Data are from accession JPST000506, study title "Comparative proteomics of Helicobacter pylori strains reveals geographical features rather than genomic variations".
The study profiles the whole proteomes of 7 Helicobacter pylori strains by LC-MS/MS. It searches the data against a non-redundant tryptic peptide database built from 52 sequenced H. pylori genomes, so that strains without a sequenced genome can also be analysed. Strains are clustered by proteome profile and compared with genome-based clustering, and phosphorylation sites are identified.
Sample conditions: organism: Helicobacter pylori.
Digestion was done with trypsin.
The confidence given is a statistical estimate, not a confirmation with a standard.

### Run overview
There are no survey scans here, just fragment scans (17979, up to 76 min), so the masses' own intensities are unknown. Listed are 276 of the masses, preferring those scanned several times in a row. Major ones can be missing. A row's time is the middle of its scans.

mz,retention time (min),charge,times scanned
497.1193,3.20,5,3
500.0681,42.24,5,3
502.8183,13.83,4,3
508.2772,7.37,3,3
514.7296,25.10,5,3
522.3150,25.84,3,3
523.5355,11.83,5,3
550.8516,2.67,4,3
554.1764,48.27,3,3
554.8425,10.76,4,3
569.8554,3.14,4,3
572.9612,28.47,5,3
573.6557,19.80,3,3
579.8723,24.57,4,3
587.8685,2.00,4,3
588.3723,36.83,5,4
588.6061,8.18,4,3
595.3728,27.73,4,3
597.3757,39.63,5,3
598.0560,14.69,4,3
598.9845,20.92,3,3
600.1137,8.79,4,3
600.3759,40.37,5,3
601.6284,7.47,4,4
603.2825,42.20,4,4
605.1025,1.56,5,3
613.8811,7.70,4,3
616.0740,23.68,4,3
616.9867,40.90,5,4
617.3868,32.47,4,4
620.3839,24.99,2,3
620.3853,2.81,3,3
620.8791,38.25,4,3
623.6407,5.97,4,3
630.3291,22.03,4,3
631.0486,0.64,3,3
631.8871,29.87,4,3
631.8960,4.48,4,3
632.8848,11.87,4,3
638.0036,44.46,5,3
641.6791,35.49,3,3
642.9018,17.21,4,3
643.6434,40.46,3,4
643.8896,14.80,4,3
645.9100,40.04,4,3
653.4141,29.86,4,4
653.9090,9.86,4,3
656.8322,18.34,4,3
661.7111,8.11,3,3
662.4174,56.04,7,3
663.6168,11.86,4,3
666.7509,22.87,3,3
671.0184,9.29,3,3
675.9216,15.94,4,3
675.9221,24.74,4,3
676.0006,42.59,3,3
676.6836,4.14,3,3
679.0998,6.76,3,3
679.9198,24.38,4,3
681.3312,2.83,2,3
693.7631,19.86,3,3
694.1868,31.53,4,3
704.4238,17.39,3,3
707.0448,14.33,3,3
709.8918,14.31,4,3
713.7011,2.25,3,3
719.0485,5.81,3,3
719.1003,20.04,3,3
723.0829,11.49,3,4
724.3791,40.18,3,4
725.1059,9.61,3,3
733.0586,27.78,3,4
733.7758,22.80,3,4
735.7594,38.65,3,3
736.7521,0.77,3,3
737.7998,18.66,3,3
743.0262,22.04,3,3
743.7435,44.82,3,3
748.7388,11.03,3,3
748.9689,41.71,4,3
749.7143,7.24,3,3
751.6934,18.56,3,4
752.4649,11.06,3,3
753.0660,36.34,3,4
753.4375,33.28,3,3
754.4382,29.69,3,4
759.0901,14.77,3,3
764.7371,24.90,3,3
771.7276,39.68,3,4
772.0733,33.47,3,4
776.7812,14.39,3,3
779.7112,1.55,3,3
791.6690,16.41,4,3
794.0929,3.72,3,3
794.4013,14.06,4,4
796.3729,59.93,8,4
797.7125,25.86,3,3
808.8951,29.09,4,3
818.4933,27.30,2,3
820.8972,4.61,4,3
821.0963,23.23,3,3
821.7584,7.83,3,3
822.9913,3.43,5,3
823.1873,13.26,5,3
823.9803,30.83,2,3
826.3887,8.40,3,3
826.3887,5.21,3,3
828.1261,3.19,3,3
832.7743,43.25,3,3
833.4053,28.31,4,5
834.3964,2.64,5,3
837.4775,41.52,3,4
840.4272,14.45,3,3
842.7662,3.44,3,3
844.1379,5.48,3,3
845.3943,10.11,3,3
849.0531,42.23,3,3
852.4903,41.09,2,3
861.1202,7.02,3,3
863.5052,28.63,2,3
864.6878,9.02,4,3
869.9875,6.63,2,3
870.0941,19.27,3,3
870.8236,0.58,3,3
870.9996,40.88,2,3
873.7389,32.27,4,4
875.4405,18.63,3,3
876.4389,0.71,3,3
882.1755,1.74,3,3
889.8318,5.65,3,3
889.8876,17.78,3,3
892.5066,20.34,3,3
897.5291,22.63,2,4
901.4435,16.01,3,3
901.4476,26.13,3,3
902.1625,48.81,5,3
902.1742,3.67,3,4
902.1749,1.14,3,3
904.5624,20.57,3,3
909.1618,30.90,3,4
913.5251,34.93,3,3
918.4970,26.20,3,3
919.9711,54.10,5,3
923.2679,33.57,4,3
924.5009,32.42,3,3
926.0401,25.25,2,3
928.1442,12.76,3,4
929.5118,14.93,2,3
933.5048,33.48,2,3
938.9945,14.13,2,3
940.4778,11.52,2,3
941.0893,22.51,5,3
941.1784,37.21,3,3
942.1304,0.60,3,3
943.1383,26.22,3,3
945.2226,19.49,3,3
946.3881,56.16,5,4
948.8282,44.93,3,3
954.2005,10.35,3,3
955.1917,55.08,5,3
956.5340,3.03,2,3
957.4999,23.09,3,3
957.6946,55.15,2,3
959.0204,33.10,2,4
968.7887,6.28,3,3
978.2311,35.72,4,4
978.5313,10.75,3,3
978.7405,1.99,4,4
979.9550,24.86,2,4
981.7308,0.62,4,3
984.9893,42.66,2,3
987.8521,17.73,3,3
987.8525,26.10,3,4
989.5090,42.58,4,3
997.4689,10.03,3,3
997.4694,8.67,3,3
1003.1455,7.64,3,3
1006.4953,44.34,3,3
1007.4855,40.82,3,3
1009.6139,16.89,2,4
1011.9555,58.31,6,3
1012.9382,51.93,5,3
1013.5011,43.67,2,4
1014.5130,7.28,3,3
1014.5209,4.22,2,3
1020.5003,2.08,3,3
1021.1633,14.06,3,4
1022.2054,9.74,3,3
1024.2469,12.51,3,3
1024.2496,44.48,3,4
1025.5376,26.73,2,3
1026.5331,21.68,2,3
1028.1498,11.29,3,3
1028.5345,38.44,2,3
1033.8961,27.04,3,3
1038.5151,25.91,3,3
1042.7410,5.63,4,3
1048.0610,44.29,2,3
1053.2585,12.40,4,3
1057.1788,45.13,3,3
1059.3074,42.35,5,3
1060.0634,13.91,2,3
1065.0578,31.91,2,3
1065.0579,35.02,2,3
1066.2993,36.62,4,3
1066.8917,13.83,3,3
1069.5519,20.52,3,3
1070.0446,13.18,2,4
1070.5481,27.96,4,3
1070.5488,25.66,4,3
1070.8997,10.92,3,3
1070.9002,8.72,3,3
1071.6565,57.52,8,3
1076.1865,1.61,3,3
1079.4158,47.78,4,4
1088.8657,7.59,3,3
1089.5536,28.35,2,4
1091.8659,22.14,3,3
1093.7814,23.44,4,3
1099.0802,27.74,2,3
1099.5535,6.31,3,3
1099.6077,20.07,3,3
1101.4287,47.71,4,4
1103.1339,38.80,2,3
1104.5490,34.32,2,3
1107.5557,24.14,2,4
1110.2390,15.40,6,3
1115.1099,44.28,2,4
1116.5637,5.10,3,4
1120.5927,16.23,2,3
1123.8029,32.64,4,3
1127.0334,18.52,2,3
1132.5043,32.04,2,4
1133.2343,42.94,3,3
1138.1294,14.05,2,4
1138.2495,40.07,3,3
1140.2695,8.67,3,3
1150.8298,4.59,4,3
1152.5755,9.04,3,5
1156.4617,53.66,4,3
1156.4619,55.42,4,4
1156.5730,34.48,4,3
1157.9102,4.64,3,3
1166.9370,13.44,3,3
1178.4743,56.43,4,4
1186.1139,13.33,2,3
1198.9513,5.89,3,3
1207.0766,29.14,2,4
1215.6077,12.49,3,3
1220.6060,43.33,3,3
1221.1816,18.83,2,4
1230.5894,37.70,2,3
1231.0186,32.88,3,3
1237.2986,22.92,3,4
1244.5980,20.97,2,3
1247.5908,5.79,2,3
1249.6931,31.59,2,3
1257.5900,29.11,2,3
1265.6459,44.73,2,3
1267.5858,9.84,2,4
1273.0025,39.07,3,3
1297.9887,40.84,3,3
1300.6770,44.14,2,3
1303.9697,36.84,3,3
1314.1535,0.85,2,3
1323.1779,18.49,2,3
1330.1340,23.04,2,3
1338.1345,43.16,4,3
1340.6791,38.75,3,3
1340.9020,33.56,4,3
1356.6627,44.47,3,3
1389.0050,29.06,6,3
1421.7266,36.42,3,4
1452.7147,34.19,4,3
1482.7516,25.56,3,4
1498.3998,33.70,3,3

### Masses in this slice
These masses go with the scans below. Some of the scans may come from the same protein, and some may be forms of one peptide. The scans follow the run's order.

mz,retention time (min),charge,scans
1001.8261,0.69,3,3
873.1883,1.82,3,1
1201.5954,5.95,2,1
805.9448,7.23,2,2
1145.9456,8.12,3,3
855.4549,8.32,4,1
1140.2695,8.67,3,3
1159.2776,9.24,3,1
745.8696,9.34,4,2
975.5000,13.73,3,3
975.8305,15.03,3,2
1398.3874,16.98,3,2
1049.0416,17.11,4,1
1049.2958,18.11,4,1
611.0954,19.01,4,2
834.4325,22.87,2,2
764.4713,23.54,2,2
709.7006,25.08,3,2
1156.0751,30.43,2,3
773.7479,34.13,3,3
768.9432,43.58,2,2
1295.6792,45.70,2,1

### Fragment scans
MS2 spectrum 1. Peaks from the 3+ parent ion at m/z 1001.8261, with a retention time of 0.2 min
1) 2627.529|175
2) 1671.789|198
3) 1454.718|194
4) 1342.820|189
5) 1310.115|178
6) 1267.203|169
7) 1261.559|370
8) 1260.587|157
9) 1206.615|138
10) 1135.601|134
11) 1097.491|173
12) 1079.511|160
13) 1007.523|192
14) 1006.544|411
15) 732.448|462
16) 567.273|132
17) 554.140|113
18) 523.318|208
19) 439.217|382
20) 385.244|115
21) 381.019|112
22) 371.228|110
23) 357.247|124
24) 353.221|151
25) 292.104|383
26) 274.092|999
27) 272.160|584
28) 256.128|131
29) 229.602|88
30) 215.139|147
Top hit: TIGLVGLGDQDTYSETFAEGIFHIYEK, probability 0.90
Source protein: Flavodoxin (fldA, Q9ZK53)
Assignments: b2 (215.139), b3 (272.160), a4 (357.247), b4 (385.244), y3 (439.217), b6-H2O (523.318), y8 (1006.544), y10 (1206.615), y22^2 (1260.587), y23^2 (1310.115), y12 (1454.718)

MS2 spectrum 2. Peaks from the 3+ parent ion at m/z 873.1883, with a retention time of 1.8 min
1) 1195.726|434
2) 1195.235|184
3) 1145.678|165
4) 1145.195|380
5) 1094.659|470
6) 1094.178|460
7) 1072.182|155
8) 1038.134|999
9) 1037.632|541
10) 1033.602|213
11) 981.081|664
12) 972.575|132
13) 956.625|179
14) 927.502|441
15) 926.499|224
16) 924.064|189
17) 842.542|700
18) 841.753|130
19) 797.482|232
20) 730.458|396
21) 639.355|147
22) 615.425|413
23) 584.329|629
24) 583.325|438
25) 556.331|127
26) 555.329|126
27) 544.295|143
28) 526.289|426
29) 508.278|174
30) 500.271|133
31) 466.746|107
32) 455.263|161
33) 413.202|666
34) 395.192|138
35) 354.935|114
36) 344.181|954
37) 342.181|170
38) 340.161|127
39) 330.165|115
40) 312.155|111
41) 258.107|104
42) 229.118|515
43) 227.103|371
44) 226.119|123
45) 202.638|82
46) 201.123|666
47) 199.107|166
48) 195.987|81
Top hit: unassigned

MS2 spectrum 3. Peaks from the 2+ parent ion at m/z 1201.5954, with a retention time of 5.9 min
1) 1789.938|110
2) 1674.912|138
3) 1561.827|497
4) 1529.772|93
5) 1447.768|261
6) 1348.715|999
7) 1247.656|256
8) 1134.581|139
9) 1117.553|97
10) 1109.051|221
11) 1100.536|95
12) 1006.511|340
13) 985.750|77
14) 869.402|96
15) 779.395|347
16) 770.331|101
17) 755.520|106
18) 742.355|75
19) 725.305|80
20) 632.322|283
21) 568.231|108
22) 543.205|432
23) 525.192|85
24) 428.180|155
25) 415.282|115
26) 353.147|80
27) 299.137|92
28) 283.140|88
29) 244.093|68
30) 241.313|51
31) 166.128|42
Top hit: NAPSNEDLNVTLQNIFNEIEK, probability 0.99
Source protein: site-specific DNA-methyltransferase (adenine-specific) (EC518_01845, A0A438XZ86)
Assignments: int(NE) (244.093), b3 (283.140), int(PSN) (299.137), b4-NH3 (353.147), int(PSNE) (428.180), int(PSNED) (543.205), y5 (632.322), y6 (779.395), y8 (1006.511), y19-NH3^2 (1100.536), y19^2 (1109.051), y9-NH3 (1117.553), y9 (1134.581), y10 (1247.656), y11 (1348.715), y12 (1447.768), y13 (1561.827), y14 (1674.912), y15 (1789.938)

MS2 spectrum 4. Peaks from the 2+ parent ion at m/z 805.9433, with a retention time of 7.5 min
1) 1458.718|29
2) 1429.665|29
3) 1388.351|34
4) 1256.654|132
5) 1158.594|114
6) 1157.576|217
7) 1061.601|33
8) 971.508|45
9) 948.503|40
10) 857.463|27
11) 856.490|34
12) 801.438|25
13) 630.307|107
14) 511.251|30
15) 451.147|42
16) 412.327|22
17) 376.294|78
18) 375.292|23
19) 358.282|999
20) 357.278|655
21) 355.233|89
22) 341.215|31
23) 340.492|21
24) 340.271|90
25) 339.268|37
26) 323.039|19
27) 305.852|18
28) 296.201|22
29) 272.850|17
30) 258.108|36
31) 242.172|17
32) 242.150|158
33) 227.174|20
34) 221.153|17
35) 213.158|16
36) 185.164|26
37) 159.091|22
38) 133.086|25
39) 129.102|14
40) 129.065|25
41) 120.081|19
Top hit: AGILVWDLITEVN(-nh3)GK, probability 0.70
Source protein: HtrA (htrA, A0A5P6A7E8), if the peptide is right
Assignments: b2 (129.065), y1-H2O (129.102), imm(W) (159.091), b3 (242.150), b4 (355.233), y5-H2O (511.251), y6 (630.307), y8 (856.490), y9 (971.508), y10 (1157.576), y11 (1256.654)

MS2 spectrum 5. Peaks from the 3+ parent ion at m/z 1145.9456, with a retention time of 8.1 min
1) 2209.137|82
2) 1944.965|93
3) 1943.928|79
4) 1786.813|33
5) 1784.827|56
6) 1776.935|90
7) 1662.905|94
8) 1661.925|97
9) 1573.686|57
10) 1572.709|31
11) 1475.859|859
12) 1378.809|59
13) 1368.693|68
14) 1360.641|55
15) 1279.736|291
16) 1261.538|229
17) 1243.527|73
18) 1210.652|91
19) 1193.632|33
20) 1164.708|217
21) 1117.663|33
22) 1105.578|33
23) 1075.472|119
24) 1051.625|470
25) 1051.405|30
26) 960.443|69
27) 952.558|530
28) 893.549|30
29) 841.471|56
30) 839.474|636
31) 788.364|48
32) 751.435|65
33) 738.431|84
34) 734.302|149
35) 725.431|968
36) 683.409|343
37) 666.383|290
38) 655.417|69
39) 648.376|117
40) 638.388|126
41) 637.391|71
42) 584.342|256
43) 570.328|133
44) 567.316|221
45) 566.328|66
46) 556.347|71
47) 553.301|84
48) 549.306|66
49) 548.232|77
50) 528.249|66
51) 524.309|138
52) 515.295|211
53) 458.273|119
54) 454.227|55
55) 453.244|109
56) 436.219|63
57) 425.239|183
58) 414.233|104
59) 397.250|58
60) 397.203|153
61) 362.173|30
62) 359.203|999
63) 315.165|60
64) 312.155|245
Top hit: GIVSNIVPVADMPYTTDGEPVDIVLNPLGVPSR via the M+1 peak, probability 0.90
Source protein: a variant or close relative of Bifunctional DNA-directed RNA polymerase subunit beta-beta' (rpoBC, O25806)
Assignments: int(PVD) (312.155), int(SNI) (315.165), y3 (359.203), int(PYT) (362.173), int(IVSN) (414.233), int(PVDI) (425.239), b5-H2O (453.244), b5-NH3 (454.227), y4 (458.273), y5 (515.295), int(PVDIV) (524.309), a6 (556.347), b6-H2O (566.328), b6-NH3 (567.316), b6 (584.342), int(PVDIVL) (637.391), int(PVDIVL) M+1 (638.388), a7 (655.417), b7-NH3 (666.383), b7 (683.409), y7 (725.431), y14^2 (738.431), y8 (839.474), y9 (952.558), y10 (1051.625), y11 (1164.708), y12 (1279.736), y13 (1378.809), y14 (1475.859), y16 (1661.925), y17 (1776.935)

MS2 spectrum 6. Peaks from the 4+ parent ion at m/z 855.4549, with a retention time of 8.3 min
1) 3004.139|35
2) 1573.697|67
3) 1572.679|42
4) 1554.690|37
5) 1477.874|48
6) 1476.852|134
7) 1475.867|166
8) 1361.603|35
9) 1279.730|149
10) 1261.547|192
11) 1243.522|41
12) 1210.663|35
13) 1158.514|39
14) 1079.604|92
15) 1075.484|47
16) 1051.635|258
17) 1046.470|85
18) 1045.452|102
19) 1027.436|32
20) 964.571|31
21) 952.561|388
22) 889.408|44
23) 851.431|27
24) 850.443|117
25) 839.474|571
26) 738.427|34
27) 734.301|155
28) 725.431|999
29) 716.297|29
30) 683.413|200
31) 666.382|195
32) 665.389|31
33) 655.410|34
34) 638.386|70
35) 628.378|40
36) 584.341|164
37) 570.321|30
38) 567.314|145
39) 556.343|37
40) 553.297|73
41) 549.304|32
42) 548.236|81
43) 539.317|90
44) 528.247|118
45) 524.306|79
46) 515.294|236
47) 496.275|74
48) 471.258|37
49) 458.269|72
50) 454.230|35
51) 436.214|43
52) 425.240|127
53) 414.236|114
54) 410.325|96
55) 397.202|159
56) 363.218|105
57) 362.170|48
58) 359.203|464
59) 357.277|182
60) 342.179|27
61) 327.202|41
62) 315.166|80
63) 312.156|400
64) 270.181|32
Top hit: GIVSNIVPVADMPYTADGEPIDIVLNPLGVPSR, probability 0.90
Source protein: a variant or close relative of Bifunctional DNA-directed RNA polymerase subunit beta-beta' (rpoBC, O25806)
Assignments: b3 (270.181), int(SNI) (315.166), int(NIV) (327.202), y3-NH3 (342.179), y3 (359.203), int(PYT) (362.170), y7^2 (363.218), int(IVSN) (414.236), b5-NH3 (454.230), y4 (458.269), b5 (471.258), y5 (515.294), int(PYTAD) (548.236), a6 (556.343), b6-NH3 (567.314), b6 (584.341), y6 (628.378), a7 (655.410), b7-H2O (665.389), b7-NH3 (666.382), b7 (683.413), y7 (725.431), y8 (839.474), y9 (952.561), y10 (1051.635), y12 (1279.730)

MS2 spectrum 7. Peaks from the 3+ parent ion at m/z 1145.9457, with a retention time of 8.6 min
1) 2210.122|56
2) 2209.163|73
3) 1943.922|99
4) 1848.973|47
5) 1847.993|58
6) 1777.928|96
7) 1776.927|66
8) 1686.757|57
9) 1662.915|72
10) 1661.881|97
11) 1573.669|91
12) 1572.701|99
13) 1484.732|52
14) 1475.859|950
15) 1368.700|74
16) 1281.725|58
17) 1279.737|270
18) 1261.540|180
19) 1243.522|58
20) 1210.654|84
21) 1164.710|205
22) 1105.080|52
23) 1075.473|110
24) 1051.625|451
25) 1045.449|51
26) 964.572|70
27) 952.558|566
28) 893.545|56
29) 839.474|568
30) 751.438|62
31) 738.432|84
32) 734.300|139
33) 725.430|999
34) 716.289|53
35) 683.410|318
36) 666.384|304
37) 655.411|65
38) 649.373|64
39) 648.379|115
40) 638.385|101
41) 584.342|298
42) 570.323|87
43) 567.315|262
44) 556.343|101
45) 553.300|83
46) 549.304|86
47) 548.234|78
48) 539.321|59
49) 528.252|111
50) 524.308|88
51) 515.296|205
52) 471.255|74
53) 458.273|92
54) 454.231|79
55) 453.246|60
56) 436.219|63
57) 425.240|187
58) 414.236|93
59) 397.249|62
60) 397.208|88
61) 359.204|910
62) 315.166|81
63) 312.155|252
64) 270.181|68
Top hit: GIVSNIVPVADMPYTTDGEPVDIVLNPLGVPSR via the M+1 peak, probability 0.90
Source protein: a variant or close relative of Bifunctional DNA-directed RNA polymerase subunit beta-beta' (rpoBC, O25806)
Assignments: b3 (270.181), int(PVD) (312.155), int(SNI) (315.166), y3 (359.204), int(IVSN) (414.236), int(PVDI) (425.240), b5-H2O (453.246), b5-NH3 (454.231), y4 (458.273), b5 (471.255), y5 (515.296), int(PVDIV) (524.308), a6 (556.343), b6-NH3 (567.315), b6 (584.342), a7 (655.411), b7-NH3 (666.384), b7 (683.410), y7 (725.430), y14^2 (738.432), y8 (839.474), y9 (952.558), y10 (1051.625), y11 (1164.710), y12 (1279.737), y14 (1475.859)

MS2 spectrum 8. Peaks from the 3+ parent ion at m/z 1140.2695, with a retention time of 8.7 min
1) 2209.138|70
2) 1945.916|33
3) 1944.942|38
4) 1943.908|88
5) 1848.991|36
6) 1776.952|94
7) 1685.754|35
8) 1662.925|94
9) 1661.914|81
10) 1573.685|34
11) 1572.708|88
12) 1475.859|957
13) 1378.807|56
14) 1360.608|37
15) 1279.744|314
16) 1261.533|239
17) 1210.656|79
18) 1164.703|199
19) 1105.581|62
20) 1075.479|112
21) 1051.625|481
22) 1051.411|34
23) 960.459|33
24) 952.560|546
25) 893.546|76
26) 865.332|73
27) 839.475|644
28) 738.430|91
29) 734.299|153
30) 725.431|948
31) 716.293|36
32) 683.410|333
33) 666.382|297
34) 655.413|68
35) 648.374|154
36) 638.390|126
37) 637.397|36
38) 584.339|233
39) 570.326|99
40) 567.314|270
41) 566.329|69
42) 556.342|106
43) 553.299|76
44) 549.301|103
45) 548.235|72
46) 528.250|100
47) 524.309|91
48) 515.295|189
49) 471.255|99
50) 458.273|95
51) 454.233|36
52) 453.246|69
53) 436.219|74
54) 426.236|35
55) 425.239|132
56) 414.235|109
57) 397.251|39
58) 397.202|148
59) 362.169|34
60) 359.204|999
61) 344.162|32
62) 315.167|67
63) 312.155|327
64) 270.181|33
Same neutral mass as scan 6, at another charge and at about the same time. The peaks in common include that scan's y3, y4, y5, y7, y8, y9, y10 and y12.
Top hit: GIVSNIVPVADMPYTADGEPIDIVLNPLGVPSR, probability 0.90
Source protein: a variant or close relative of Bifunctional DNA-directed RNA polymerase subunit beta-beta' (rpoBC, O25806)
Assignments: b3 (270.181), int(SNI) (315.167), int(PYT-H2O) (344.162), y3 (359.204), int(PYT) (362.169), int(IVSN) (414.235), b5-H2O (453.246), b5-NH3 (454.233), y4 (458.273), b5 (471.255), y5 (515.295), int(PYTAD) (548.235), a6 (556.342), b6-H2O (566.329), b6-NH3 (567.314), b6 (584.339), a7 (655.413), b7-NH3 (666.382), b7 (683.410), y7 (725.431), y8 (839.475), y9 (952.560), y10 (1051.625), y11 (1164.703), y12 (1279.744)

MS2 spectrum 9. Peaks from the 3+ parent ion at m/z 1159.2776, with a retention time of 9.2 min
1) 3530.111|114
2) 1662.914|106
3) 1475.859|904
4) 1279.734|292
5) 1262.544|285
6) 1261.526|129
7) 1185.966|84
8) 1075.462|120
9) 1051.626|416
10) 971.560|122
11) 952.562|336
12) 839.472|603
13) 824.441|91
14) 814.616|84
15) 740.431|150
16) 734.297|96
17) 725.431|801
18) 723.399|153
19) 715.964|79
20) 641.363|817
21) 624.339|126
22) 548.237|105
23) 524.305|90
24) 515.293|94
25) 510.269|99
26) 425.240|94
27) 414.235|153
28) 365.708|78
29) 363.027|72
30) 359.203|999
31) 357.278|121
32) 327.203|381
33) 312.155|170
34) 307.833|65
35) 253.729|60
Top hit: (cam)-GIVSNIVPVADMPYTADGEPIDIVLNPLGVPSR, probability 0.35
Source protein: a variant or close relative of Bifunctional DNA-directed RNA polymerase subunit beta-beta' (rpoBC, O25806), if the peptide is right
Assignments: b3 (327.203), y3 (359.203), b4 (414.235), b5-H2O (510.269), y5 (515.293), int(PYTAD) (548.237), b6-NH3 (624.339), b6 (641.363), b7-NH3 (723.399), y7 (725.431), b7 (740.431), y8 (839.472), y9 (952.562), y10 (1051.626), y12 (1279.734)

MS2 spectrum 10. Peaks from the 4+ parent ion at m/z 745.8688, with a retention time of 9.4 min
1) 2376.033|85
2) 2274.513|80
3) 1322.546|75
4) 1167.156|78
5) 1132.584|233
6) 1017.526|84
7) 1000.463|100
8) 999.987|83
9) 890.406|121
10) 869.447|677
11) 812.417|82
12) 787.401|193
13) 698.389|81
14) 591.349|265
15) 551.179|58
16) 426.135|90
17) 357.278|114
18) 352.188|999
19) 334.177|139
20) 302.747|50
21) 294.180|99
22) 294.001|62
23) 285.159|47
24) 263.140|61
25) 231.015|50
Top hit: ELRDALNGIM(ox)DYLQESVGTHMPSIFK, probability 0.80 or ELRDALNGIMDYLQESVGTHM(ox)PSIFK, probability 0.10
The doubt is over which residue is modified.
Source protein: Methyl-accepting chemotaxis protein (F7209_00880, A0ABD6HHP7)
Assignments for the first candidate: y2 (294.180), int(M(ox)DY) (426.135), y5 (591.349), b6 (698.389), y14^2 (787.401), b7 (812.417), b8 (869.447), y17^2 (999.987), y9 (1017.526)

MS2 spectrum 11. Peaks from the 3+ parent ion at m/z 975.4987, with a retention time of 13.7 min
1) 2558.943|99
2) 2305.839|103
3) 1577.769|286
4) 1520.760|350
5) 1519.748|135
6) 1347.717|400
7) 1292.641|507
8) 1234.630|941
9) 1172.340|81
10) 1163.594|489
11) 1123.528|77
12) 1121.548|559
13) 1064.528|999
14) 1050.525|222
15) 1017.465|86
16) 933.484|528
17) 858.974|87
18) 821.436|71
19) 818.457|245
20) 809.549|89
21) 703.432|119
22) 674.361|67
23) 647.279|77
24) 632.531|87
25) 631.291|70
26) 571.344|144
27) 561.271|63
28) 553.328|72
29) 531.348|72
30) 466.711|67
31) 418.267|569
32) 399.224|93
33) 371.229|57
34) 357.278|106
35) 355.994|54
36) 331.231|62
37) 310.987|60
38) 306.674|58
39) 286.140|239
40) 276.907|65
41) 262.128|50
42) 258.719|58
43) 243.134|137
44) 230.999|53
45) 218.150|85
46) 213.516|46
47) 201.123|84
Top hit: KLDTLSYNDALIGDIEVMDDTAISLAK, probability 0.99
Source protein: Uridylate kinase (pyrH, P56106)
Assignments: y2-NH3 (201.123), y2 (218.150), int(IE) (243.134), int(IGD) (286.140), y3 (331.231), int(LIGD) (399.224), y4 (418.267), y5 (531.348), b5-H2O (553.328), b10^2 (561.271), b5 (571.344), b12^2 (674.361), y7 (703.432), y8 (818.457), b7 (821.436), y9 (933.484), b9 (1050.525), y10 (1064.528), b10 (1121.548), y11 (1163.594), b11 (1234.630), y12 (1292.641), b12 (1347.717), b14 (1519.748), y14 (1520.760), y15 (1577.769)

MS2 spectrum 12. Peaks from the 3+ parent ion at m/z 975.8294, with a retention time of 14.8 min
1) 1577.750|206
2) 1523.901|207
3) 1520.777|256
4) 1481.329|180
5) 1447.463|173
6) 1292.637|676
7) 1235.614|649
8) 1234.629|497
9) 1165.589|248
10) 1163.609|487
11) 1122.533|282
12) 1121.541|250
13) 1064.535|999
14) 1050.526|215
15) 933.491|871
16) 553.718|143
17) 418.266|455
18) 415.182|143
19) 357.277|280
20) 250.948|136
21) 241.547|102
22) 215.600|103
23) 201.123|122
Top hit: KLDTLSYN(deam)DALIGDIEVMDDTAISLAK, probability 0.40 or KLDTLSYNDALIGDIEVMDDTAISLAK via the M+1 peak, probability 0.35
The extra dalton could be deamidation or an isotope peak.
Source protein: Uridylate kinase (pyrH, P56106), if the peptide is right
Assignments for the first candidate: y2-NH3 (201.123), int(N(deam)DAL) (415.182), y4 (418.266), y9 (933.491), y10 (1064.535), b10 (1122.533), y11 (1163.609), y23^2 (1234.629), b11 (1235.614), y12 (1292.637), b14 (1520.777), y15 (1577.750)

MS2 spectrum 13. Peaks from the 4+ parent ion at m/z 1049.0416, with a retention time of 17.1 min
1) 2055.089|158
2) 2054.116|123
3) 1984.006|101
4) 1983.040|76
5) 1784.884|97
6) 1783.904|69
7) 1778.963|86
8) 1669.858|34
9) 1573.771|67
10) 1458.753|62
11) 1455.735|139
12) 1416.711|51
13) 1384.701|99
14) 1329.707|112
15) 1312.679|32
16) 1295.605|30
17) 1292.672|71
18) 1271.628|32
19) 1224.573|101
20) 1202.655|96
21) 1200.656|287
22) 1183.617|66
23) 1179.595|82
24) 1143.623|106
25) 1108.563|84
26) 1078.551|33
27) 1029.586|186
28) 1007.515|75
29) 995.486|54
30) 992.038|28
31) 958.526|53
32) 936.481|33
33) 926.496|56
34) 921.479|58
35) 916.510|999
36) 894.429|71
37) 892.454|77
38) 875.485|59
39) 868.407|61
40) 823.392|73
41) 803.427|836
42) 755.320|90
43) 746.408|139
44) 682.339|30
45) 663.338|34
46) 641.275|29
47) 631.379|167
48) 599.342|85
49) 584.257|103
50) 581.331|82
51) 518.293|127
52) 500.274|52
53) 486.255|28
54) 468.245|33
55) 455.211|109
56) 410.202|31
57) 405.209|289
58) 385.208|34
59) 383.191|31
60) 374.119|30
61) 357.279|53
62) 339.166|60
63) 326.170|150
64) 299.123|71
Top hit: VVGETIYLTAIQEDSHIIAPASTPIDEEGNILGDLIETR, probability 0.99
Source protein: Bifunctional DNA-directed RNA polymerase subunit beta-beta' (rpoBC, O25806)
Assignments: int(PID) (326.170), int(DEE) (374.119), b4 (385.208), y3 (405.209), int(PIDE) (455.211), b5-H2O (468.245), b5 (486.255), y4 (518.293), b6-H2O (581.331), int(PIDEE) (584.257), b6 (599.342), y5 (631.379), int(PIDEEG) (641.275), y6 (746.408), y7 (803.427), b8 (875.485), y16^2 (892.454), y8 (916.510), b9-H2O (958.526), b18^2 (992.038), y9 (1029.586), y10 (1143.623), y11-NH3 (1183.617), y11 (1200.656), y12-NH3 (1312.679), y12 (1329.707), y13 (1458.753), y14 (1573.771), y16 (1783.904), b18 (1983.040)

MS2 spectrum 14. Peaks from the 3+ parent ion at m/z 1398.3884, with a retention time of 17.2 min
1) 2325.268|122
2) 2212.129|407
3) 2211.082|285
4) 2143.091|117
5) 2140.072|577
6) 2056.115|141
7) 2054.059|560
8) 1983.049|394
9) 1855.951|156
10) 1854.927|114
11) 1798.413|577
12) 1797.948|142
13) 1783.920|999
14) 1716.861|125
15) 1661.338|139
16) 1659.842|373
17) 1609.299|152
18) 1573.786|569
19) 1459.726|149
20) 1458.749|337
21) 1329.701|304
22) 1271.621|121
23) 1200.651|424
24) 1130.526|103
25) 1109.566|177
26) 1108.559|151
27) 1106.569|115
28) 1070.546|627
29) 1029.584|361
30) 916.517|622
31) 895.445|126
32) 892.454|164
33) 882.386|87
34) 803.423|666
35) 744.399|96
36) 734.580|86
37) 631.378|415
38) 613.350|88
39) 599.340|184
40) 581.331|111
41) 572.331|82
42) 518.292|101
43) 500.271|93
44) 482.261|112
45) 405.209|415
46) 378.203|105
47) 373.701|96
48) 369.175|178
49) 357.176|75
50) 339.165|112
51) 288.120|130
The same neutral mass as scan 13, at another charge and at about the same time. Recurring here: scan 13's y8, y9, y11, y12, y13, y14, y16 and y16^2.
Top hit: VVGETIYLTAIQEDSHIIAPASTPIDEEGNILGDLIETR, probability 0.90
Source protein: Bifunctional DNA-directed RNA polymerase subunit beta-beta' (rpoBC, O25806)
Assignments: int(GET) (288.120), int(PAST) (357.176), y6^2 (373.701), int(TIY) (378.203), y3 (405.209), y4 (518.292), y10^2 (572.331), b6-H2O (581.331), b6 (599.340), y5 (631.378), b7-H2O (744.399), y7 (803.423), y16^2 (892.454), y8 (916.517), y9 (1029.584), y20^2 (1070.546), y11 (1200.651), y12 (1329.701), y13 (1458.749), y14 (1573.786), y30^2 (1609.299), y31^2 (1659.842), y16 (1783.920), y33^2 (1797.948), b18 (1983.049), b19 (2054.059), y20 (2140.072), y21 (2211.082)

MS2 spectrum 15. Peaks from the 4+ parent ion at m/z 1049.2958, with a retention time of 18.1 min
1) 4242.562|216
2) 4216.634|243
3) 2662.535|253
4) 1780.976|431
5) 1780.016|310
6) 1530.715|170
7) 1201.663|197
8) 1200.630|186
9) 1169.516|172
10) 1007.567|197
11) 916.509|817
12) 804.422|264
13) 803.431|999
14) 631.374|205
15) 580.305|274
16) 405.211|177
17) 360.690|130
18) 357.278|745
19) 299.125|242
Top hit: VVGETIYLTAIQEDSHIIAPASTPIDEEGDILGDLIETR, probability 0.45 or VVGETIYLTAIQEDSHIIAPASTPIDEEGNILGDLIETR via the M+1 peak, probability 0.05 or IVGETIYLTAIQEDSHVIAPASTPIDEEGNILGDLIETR via the M+1 peak, probability 0.05
More than one peptide fits the precursor and some of the fragments.
Source protein: Bifunctional DNA-directed RNA polymerase subunit beta-beta' (rpoBC, O25806) (or a close relative), if the peptide is right
Assignments for the first candidate: y3 (405.211), y5 (631.374), y7 (803.431), y8 (916.509), y11 (1201.663)

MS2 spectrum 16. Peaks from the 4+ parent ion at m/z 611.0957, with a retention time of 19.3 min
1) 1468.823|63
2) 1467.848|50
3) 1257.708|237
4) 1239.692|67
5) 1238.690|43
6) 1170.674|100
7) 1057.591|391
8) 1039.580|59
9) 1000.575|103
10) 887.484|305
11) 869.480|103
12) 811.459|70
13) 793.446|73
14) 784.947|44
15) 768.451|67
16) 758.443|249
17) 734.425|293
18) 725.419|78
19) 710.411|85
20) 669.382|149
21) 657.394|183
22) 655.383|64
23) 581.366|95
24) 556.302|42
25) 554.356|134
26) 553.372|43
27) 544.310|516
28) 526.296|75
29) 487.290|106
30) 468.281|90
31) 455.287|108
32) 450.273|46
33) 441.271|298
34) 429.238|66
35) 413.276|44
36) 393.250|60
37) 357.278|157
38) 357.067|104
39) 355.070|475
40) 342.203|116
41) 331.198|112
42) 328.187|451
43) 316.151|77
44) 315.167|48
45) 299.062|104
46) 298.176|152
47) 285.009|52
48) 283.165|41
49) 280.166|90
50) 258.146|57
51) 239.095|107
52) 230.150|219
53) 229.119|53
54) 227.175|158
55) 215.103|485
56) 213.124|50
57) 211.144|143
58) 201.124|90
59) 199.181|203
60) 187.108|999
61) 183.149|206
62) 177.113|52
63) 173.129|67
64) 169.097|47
Top hit: no confident match

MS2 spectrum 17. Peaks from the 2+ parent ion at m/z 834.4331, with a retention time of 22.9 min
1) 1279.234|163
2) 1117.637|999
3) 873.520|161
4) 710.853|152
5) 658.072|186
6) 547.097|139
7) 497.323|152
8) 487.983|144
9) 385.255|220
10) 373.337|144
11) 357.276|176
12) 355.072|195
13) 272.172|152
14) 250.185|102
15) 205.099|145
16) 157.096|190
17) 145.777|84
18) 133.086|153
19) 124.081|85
Top hit: TMGFNPFEFLVLPR, probability 0.90
Source protein: ABC transporter permease (HK440_00315, A0AAE7AQY8)
Assignments: a2 (205.099), y2 (272.172), y3 (385.255), y7 (873.520), y9 (1117.637)

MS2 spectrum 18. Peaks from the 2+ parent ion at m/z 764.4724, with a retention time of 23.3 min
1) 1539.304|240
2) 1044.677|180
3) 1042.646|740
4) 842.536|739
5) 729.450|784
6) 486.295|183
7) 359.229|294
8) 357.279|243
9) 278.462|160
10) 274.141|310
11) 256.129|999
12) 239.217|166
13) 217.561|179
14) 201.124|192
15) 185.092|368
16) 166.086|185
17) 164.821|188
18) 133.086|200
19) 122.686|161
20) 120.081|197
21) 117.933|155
Top hit: TTALVSLIGAIDLLK, probability 0.90
Source protein: Amino acid ABC transporter permease (RGC63_01610, A0AAW9KR38)
Assignments: b2-H2O (185.092), int(SL) (201.124), b3-H2O (256.129), b3 (274.141), b5 (486.295), y7 (729.450), y8 (842.536), y10 (1042.646)

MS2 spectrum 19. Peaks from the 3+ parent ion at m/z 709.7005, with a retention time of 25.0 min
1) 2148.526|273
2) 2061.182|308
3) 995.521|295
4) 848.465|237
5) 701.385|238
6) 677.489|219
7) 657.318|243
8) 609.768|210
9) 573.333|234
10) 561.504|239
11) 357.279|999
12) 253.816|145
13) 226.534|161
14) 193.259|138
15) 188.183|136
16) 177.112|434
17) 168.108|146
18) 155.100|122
Top hit: NSLLDNIQAYFFQAQNIK, probability 0.90
Source protein: Rod shape-determining protein MreC (mreC, A0A438ZHD7)
Assignments: y5 (573.333), b6 (657.318), y6 (701.385), y7 (848.465), y8 (995.521)

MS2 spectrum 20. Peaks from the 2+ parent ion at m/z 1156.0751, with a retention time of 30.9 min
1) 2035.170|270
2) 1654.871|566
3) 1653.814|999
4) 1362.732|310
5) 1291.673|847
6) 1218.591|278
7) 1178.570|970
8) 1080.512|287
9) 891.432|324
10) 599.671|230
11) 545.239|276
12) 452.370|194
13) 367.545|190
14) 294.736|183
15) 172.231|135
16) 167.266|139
Top hit: AIEC(cam)AIYQAISTVESQVC(cam)LR, probability 0.90
Source protein: a variant or close relative of Phosphate acyltransferase (plsX, O24993)
Assignments: b5 (545.239), y7 (891.432), y10 (1178.570), y11 (1291.673), y12 (1362.732), y14 (1653.814)

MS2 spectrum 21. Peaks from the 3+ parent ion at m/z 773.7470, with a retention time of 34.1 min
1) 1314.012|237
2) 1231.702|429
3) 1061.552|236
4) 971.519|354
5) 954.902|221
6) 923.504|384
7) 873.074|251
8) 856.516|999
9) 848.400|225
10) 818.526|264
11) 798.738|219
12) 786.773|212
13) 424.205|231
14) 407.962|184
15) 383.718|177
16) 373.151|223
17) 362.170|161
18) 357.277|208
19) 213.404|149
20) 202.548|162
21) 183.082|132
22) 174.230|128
Top hit: TPYIADWIQFLEPVKEELK, probability 0.45
Source protein: Carbonic anhydrase (AM496_02555, A0ABD4B6U5), if the peptide is right
Assignments: b3 (362.170), y10 (1231.702)

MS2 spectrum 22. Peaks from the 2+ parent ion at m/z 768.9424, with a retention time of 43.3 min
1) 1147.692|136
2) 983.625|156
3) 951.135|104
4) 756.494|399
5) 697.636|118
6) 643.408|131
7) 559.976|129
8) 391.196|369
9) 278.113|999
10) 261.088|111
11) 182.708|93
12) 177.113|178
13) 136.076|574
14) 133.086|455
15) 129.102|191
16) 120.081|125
Top hit: YNLYNILAGVLGVK, probability 0.90
Source protein: UDP-N-acetylmuramoyl-L-alanyl-D-glutamate--2,6-diaminopimelate ligase (murE, A0AAE7PGN0)
Assignments: y1-H2O (129.102), imm(Y) (136.076), b2-NH3 (261.088), b2 (278.113), b3 (391.196), y7 (643.408), y8 (756.494), y10 (983.625)

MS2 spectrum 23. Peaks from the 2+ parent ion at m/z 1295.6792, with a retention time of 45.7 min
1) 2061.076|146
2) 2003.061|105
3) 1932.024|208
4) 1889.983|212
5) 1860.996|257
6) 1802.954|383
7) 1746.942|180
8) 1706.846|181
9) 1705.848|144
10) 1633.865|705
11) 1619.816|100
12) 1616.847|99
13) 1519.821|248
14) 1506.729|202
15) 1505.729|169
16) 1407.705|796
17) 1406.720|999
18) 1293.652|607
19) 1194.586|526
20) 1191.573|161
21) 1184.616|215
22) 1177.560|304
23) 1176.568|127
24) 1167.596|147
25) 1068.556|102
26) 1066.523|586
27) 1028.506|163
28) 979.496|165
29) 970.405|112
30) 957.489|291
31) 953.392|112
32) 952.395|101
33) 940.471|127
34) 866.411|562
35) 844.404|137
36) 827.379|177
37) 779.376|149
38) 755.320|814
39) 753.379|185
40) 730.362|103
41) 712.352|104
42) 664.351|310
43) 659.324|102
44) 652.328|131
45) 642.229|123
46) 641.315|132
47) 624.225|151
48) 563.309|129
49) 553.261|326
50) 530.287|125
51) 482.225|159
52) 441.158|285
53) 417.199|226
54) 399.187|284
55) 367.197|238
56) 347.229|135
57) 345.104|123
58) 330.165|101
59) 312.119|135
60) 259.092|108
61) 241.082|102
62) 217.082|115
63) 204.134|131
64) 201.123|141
Top hit: SLSEIEANINILVQSISDTSESIK, probability 0.99
Source protein: Methyl-accepting chemotaxis protein (F7209_00880, A0ABD6HHP7)
Assignments: b2 (201.123), int(SE) (217.082), int(LSE) (330.165), y3 (347.229), b4-H2O (399.187), b4 (417.199), b5 (530.287), y5 (563.309), b6-H2O (641.315), b6 (659.324), y6 (664.351), b7-H2O (712.352), b7 (730.362), y7 (779.376), b8-NH3 (827.379), b8 (844.404), y8 (866.411), b9-NH3 (940.471), b9 (957.489), y9 (979.496), y10 (1066.523), b11-NH3 (1167.596), y11-H2O (1176.568), y11-NH3 (1177.560), b11 (1184.616), y11 (1194.586), y12 (1293.652), y14 (1519.821), y15-NH3 (1616.847), y15 (1633.865), y16 (1746.942), y17 (1860.996), y18 (1932.024), y19 (2061.076)

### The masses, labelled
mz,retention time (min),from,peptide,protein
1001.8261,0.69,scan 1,TIGLVGLGDQDTYSETFAEGIFHIYEK,fldA
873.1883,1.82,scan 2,not assigned,-
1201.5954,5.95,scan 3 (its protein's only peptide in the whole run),NAPSNEDLNVTLQNIFNEIEK,site-specific DNA-methyltransferase (adenine-specific) (A0A438XZ86) (rests on one peptide)
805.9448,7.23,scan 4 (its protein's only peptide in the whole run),AGILVWDLITEVN(-nh3)GK (uncertain),"htrA, if the peptide is right (rests on one peptide)"
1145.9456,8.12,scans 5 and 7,GIVSNIVPVADMPYTTDGEPVDIVLNPLGVPSR via the M+1 peak,a variant or close relative of rpoBC
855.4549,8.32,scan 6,GIVSNIVPVADMPYTADGEPIDIVLNPLGVPSR,a variant or close relative of rpoBC
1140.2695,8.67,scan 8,GIVSNIVPVADMPYTADGEPIDIVLNPLGVPSR,a variant or close relative of rpoBC
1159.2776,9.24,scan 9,(cam)-GIVSNIVPVADMPYTADGEPIDIVLNPLGVPSR (only a guess),"a variant or close relative of rpoBC, if the peptide is right"
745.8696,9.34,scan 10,ELRDALNGIM(ox)DYLQESVGTHMPSIFK (site uncertain),Methyl-accepting chemotaxis protein (A0ABD6HHP7)
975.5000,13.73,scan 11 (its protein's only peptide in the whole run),KLDTLSYNDALIGDIEVMDDTAISLAK,pyrH (rests on one peptide)
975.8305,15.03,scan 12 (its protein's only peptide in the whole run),KLDTLSYN(deam)DALIGDIEVMDDTAISLAK (only a guess),"pyrH, if the peptide is right (rests on one peptide)"
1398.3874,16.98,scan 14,VVGETIYLTAIQEDSHIIAPASTPIDEEGNILGDLIETR,rpoBC
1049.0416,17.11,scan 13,VVGETIYLTAIQEDSHIIAPASTPIDEEGNILGDLIETR,rpoBC
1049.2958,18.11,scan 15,VVGETIYLTAIQEDSHIIAPASTPIDEEGDILGDLIETR (only a guess),"rpoBC (or a close relative), if the peptide is right"
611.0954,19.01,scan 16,not assigned,-
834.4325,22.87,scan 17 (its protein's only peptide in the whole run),TMGFNPFEFLVLPR,ABC transporter permease (A0AAE7AQY8) (rests on one peptide)
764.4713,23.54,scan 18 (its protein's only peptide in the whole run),TTALVSLIGAIDLLK,Amino acid ABC transporter permease (A0AAW9KR38) (rests on one peptide)
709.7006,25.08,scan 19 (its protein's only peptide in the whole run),NSLLDNIQAYFFQAQNIK,mreC (rests on one peptide)
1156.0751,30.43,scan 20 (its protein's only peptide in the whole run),AIEC(cam)AIYQAISTVESQVC(cam)LR,a variant or close relative of plsX (rests on one peptide)
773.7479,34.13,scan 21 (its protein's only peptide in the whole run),TPYIADWIQFLEPVKEELK (only a guess),"Carbonic anhydrase (A0ABD4B6U5), if the peptide is right (rests on one peptide)"
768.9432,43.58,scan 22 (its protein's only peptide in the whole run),YNLYNILAGVLGVK,murE (rests on one peptide)
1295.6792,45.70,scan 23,SLSEIEANINILVQSISDTSESIK,Methyl-accepting chemotaxis protein (A0ABD6HHP7)

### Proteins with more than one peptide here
- Scans 5, 6, 7, 8, 13 and 14: 3 peptides of Bifunctional DNA-directed RNA polymerase subunit beta-beta' (rpoBC, O25806) or of its close relatives. Scans 9 and 15 may belong here too.
- Scans 10 and 23: 2 peptides of Methyl-accepting chemotaxis protein (F7209_00880, A0ABD6HHP7). These scans cover residues 420-445 and 599-622 of its 675 residues.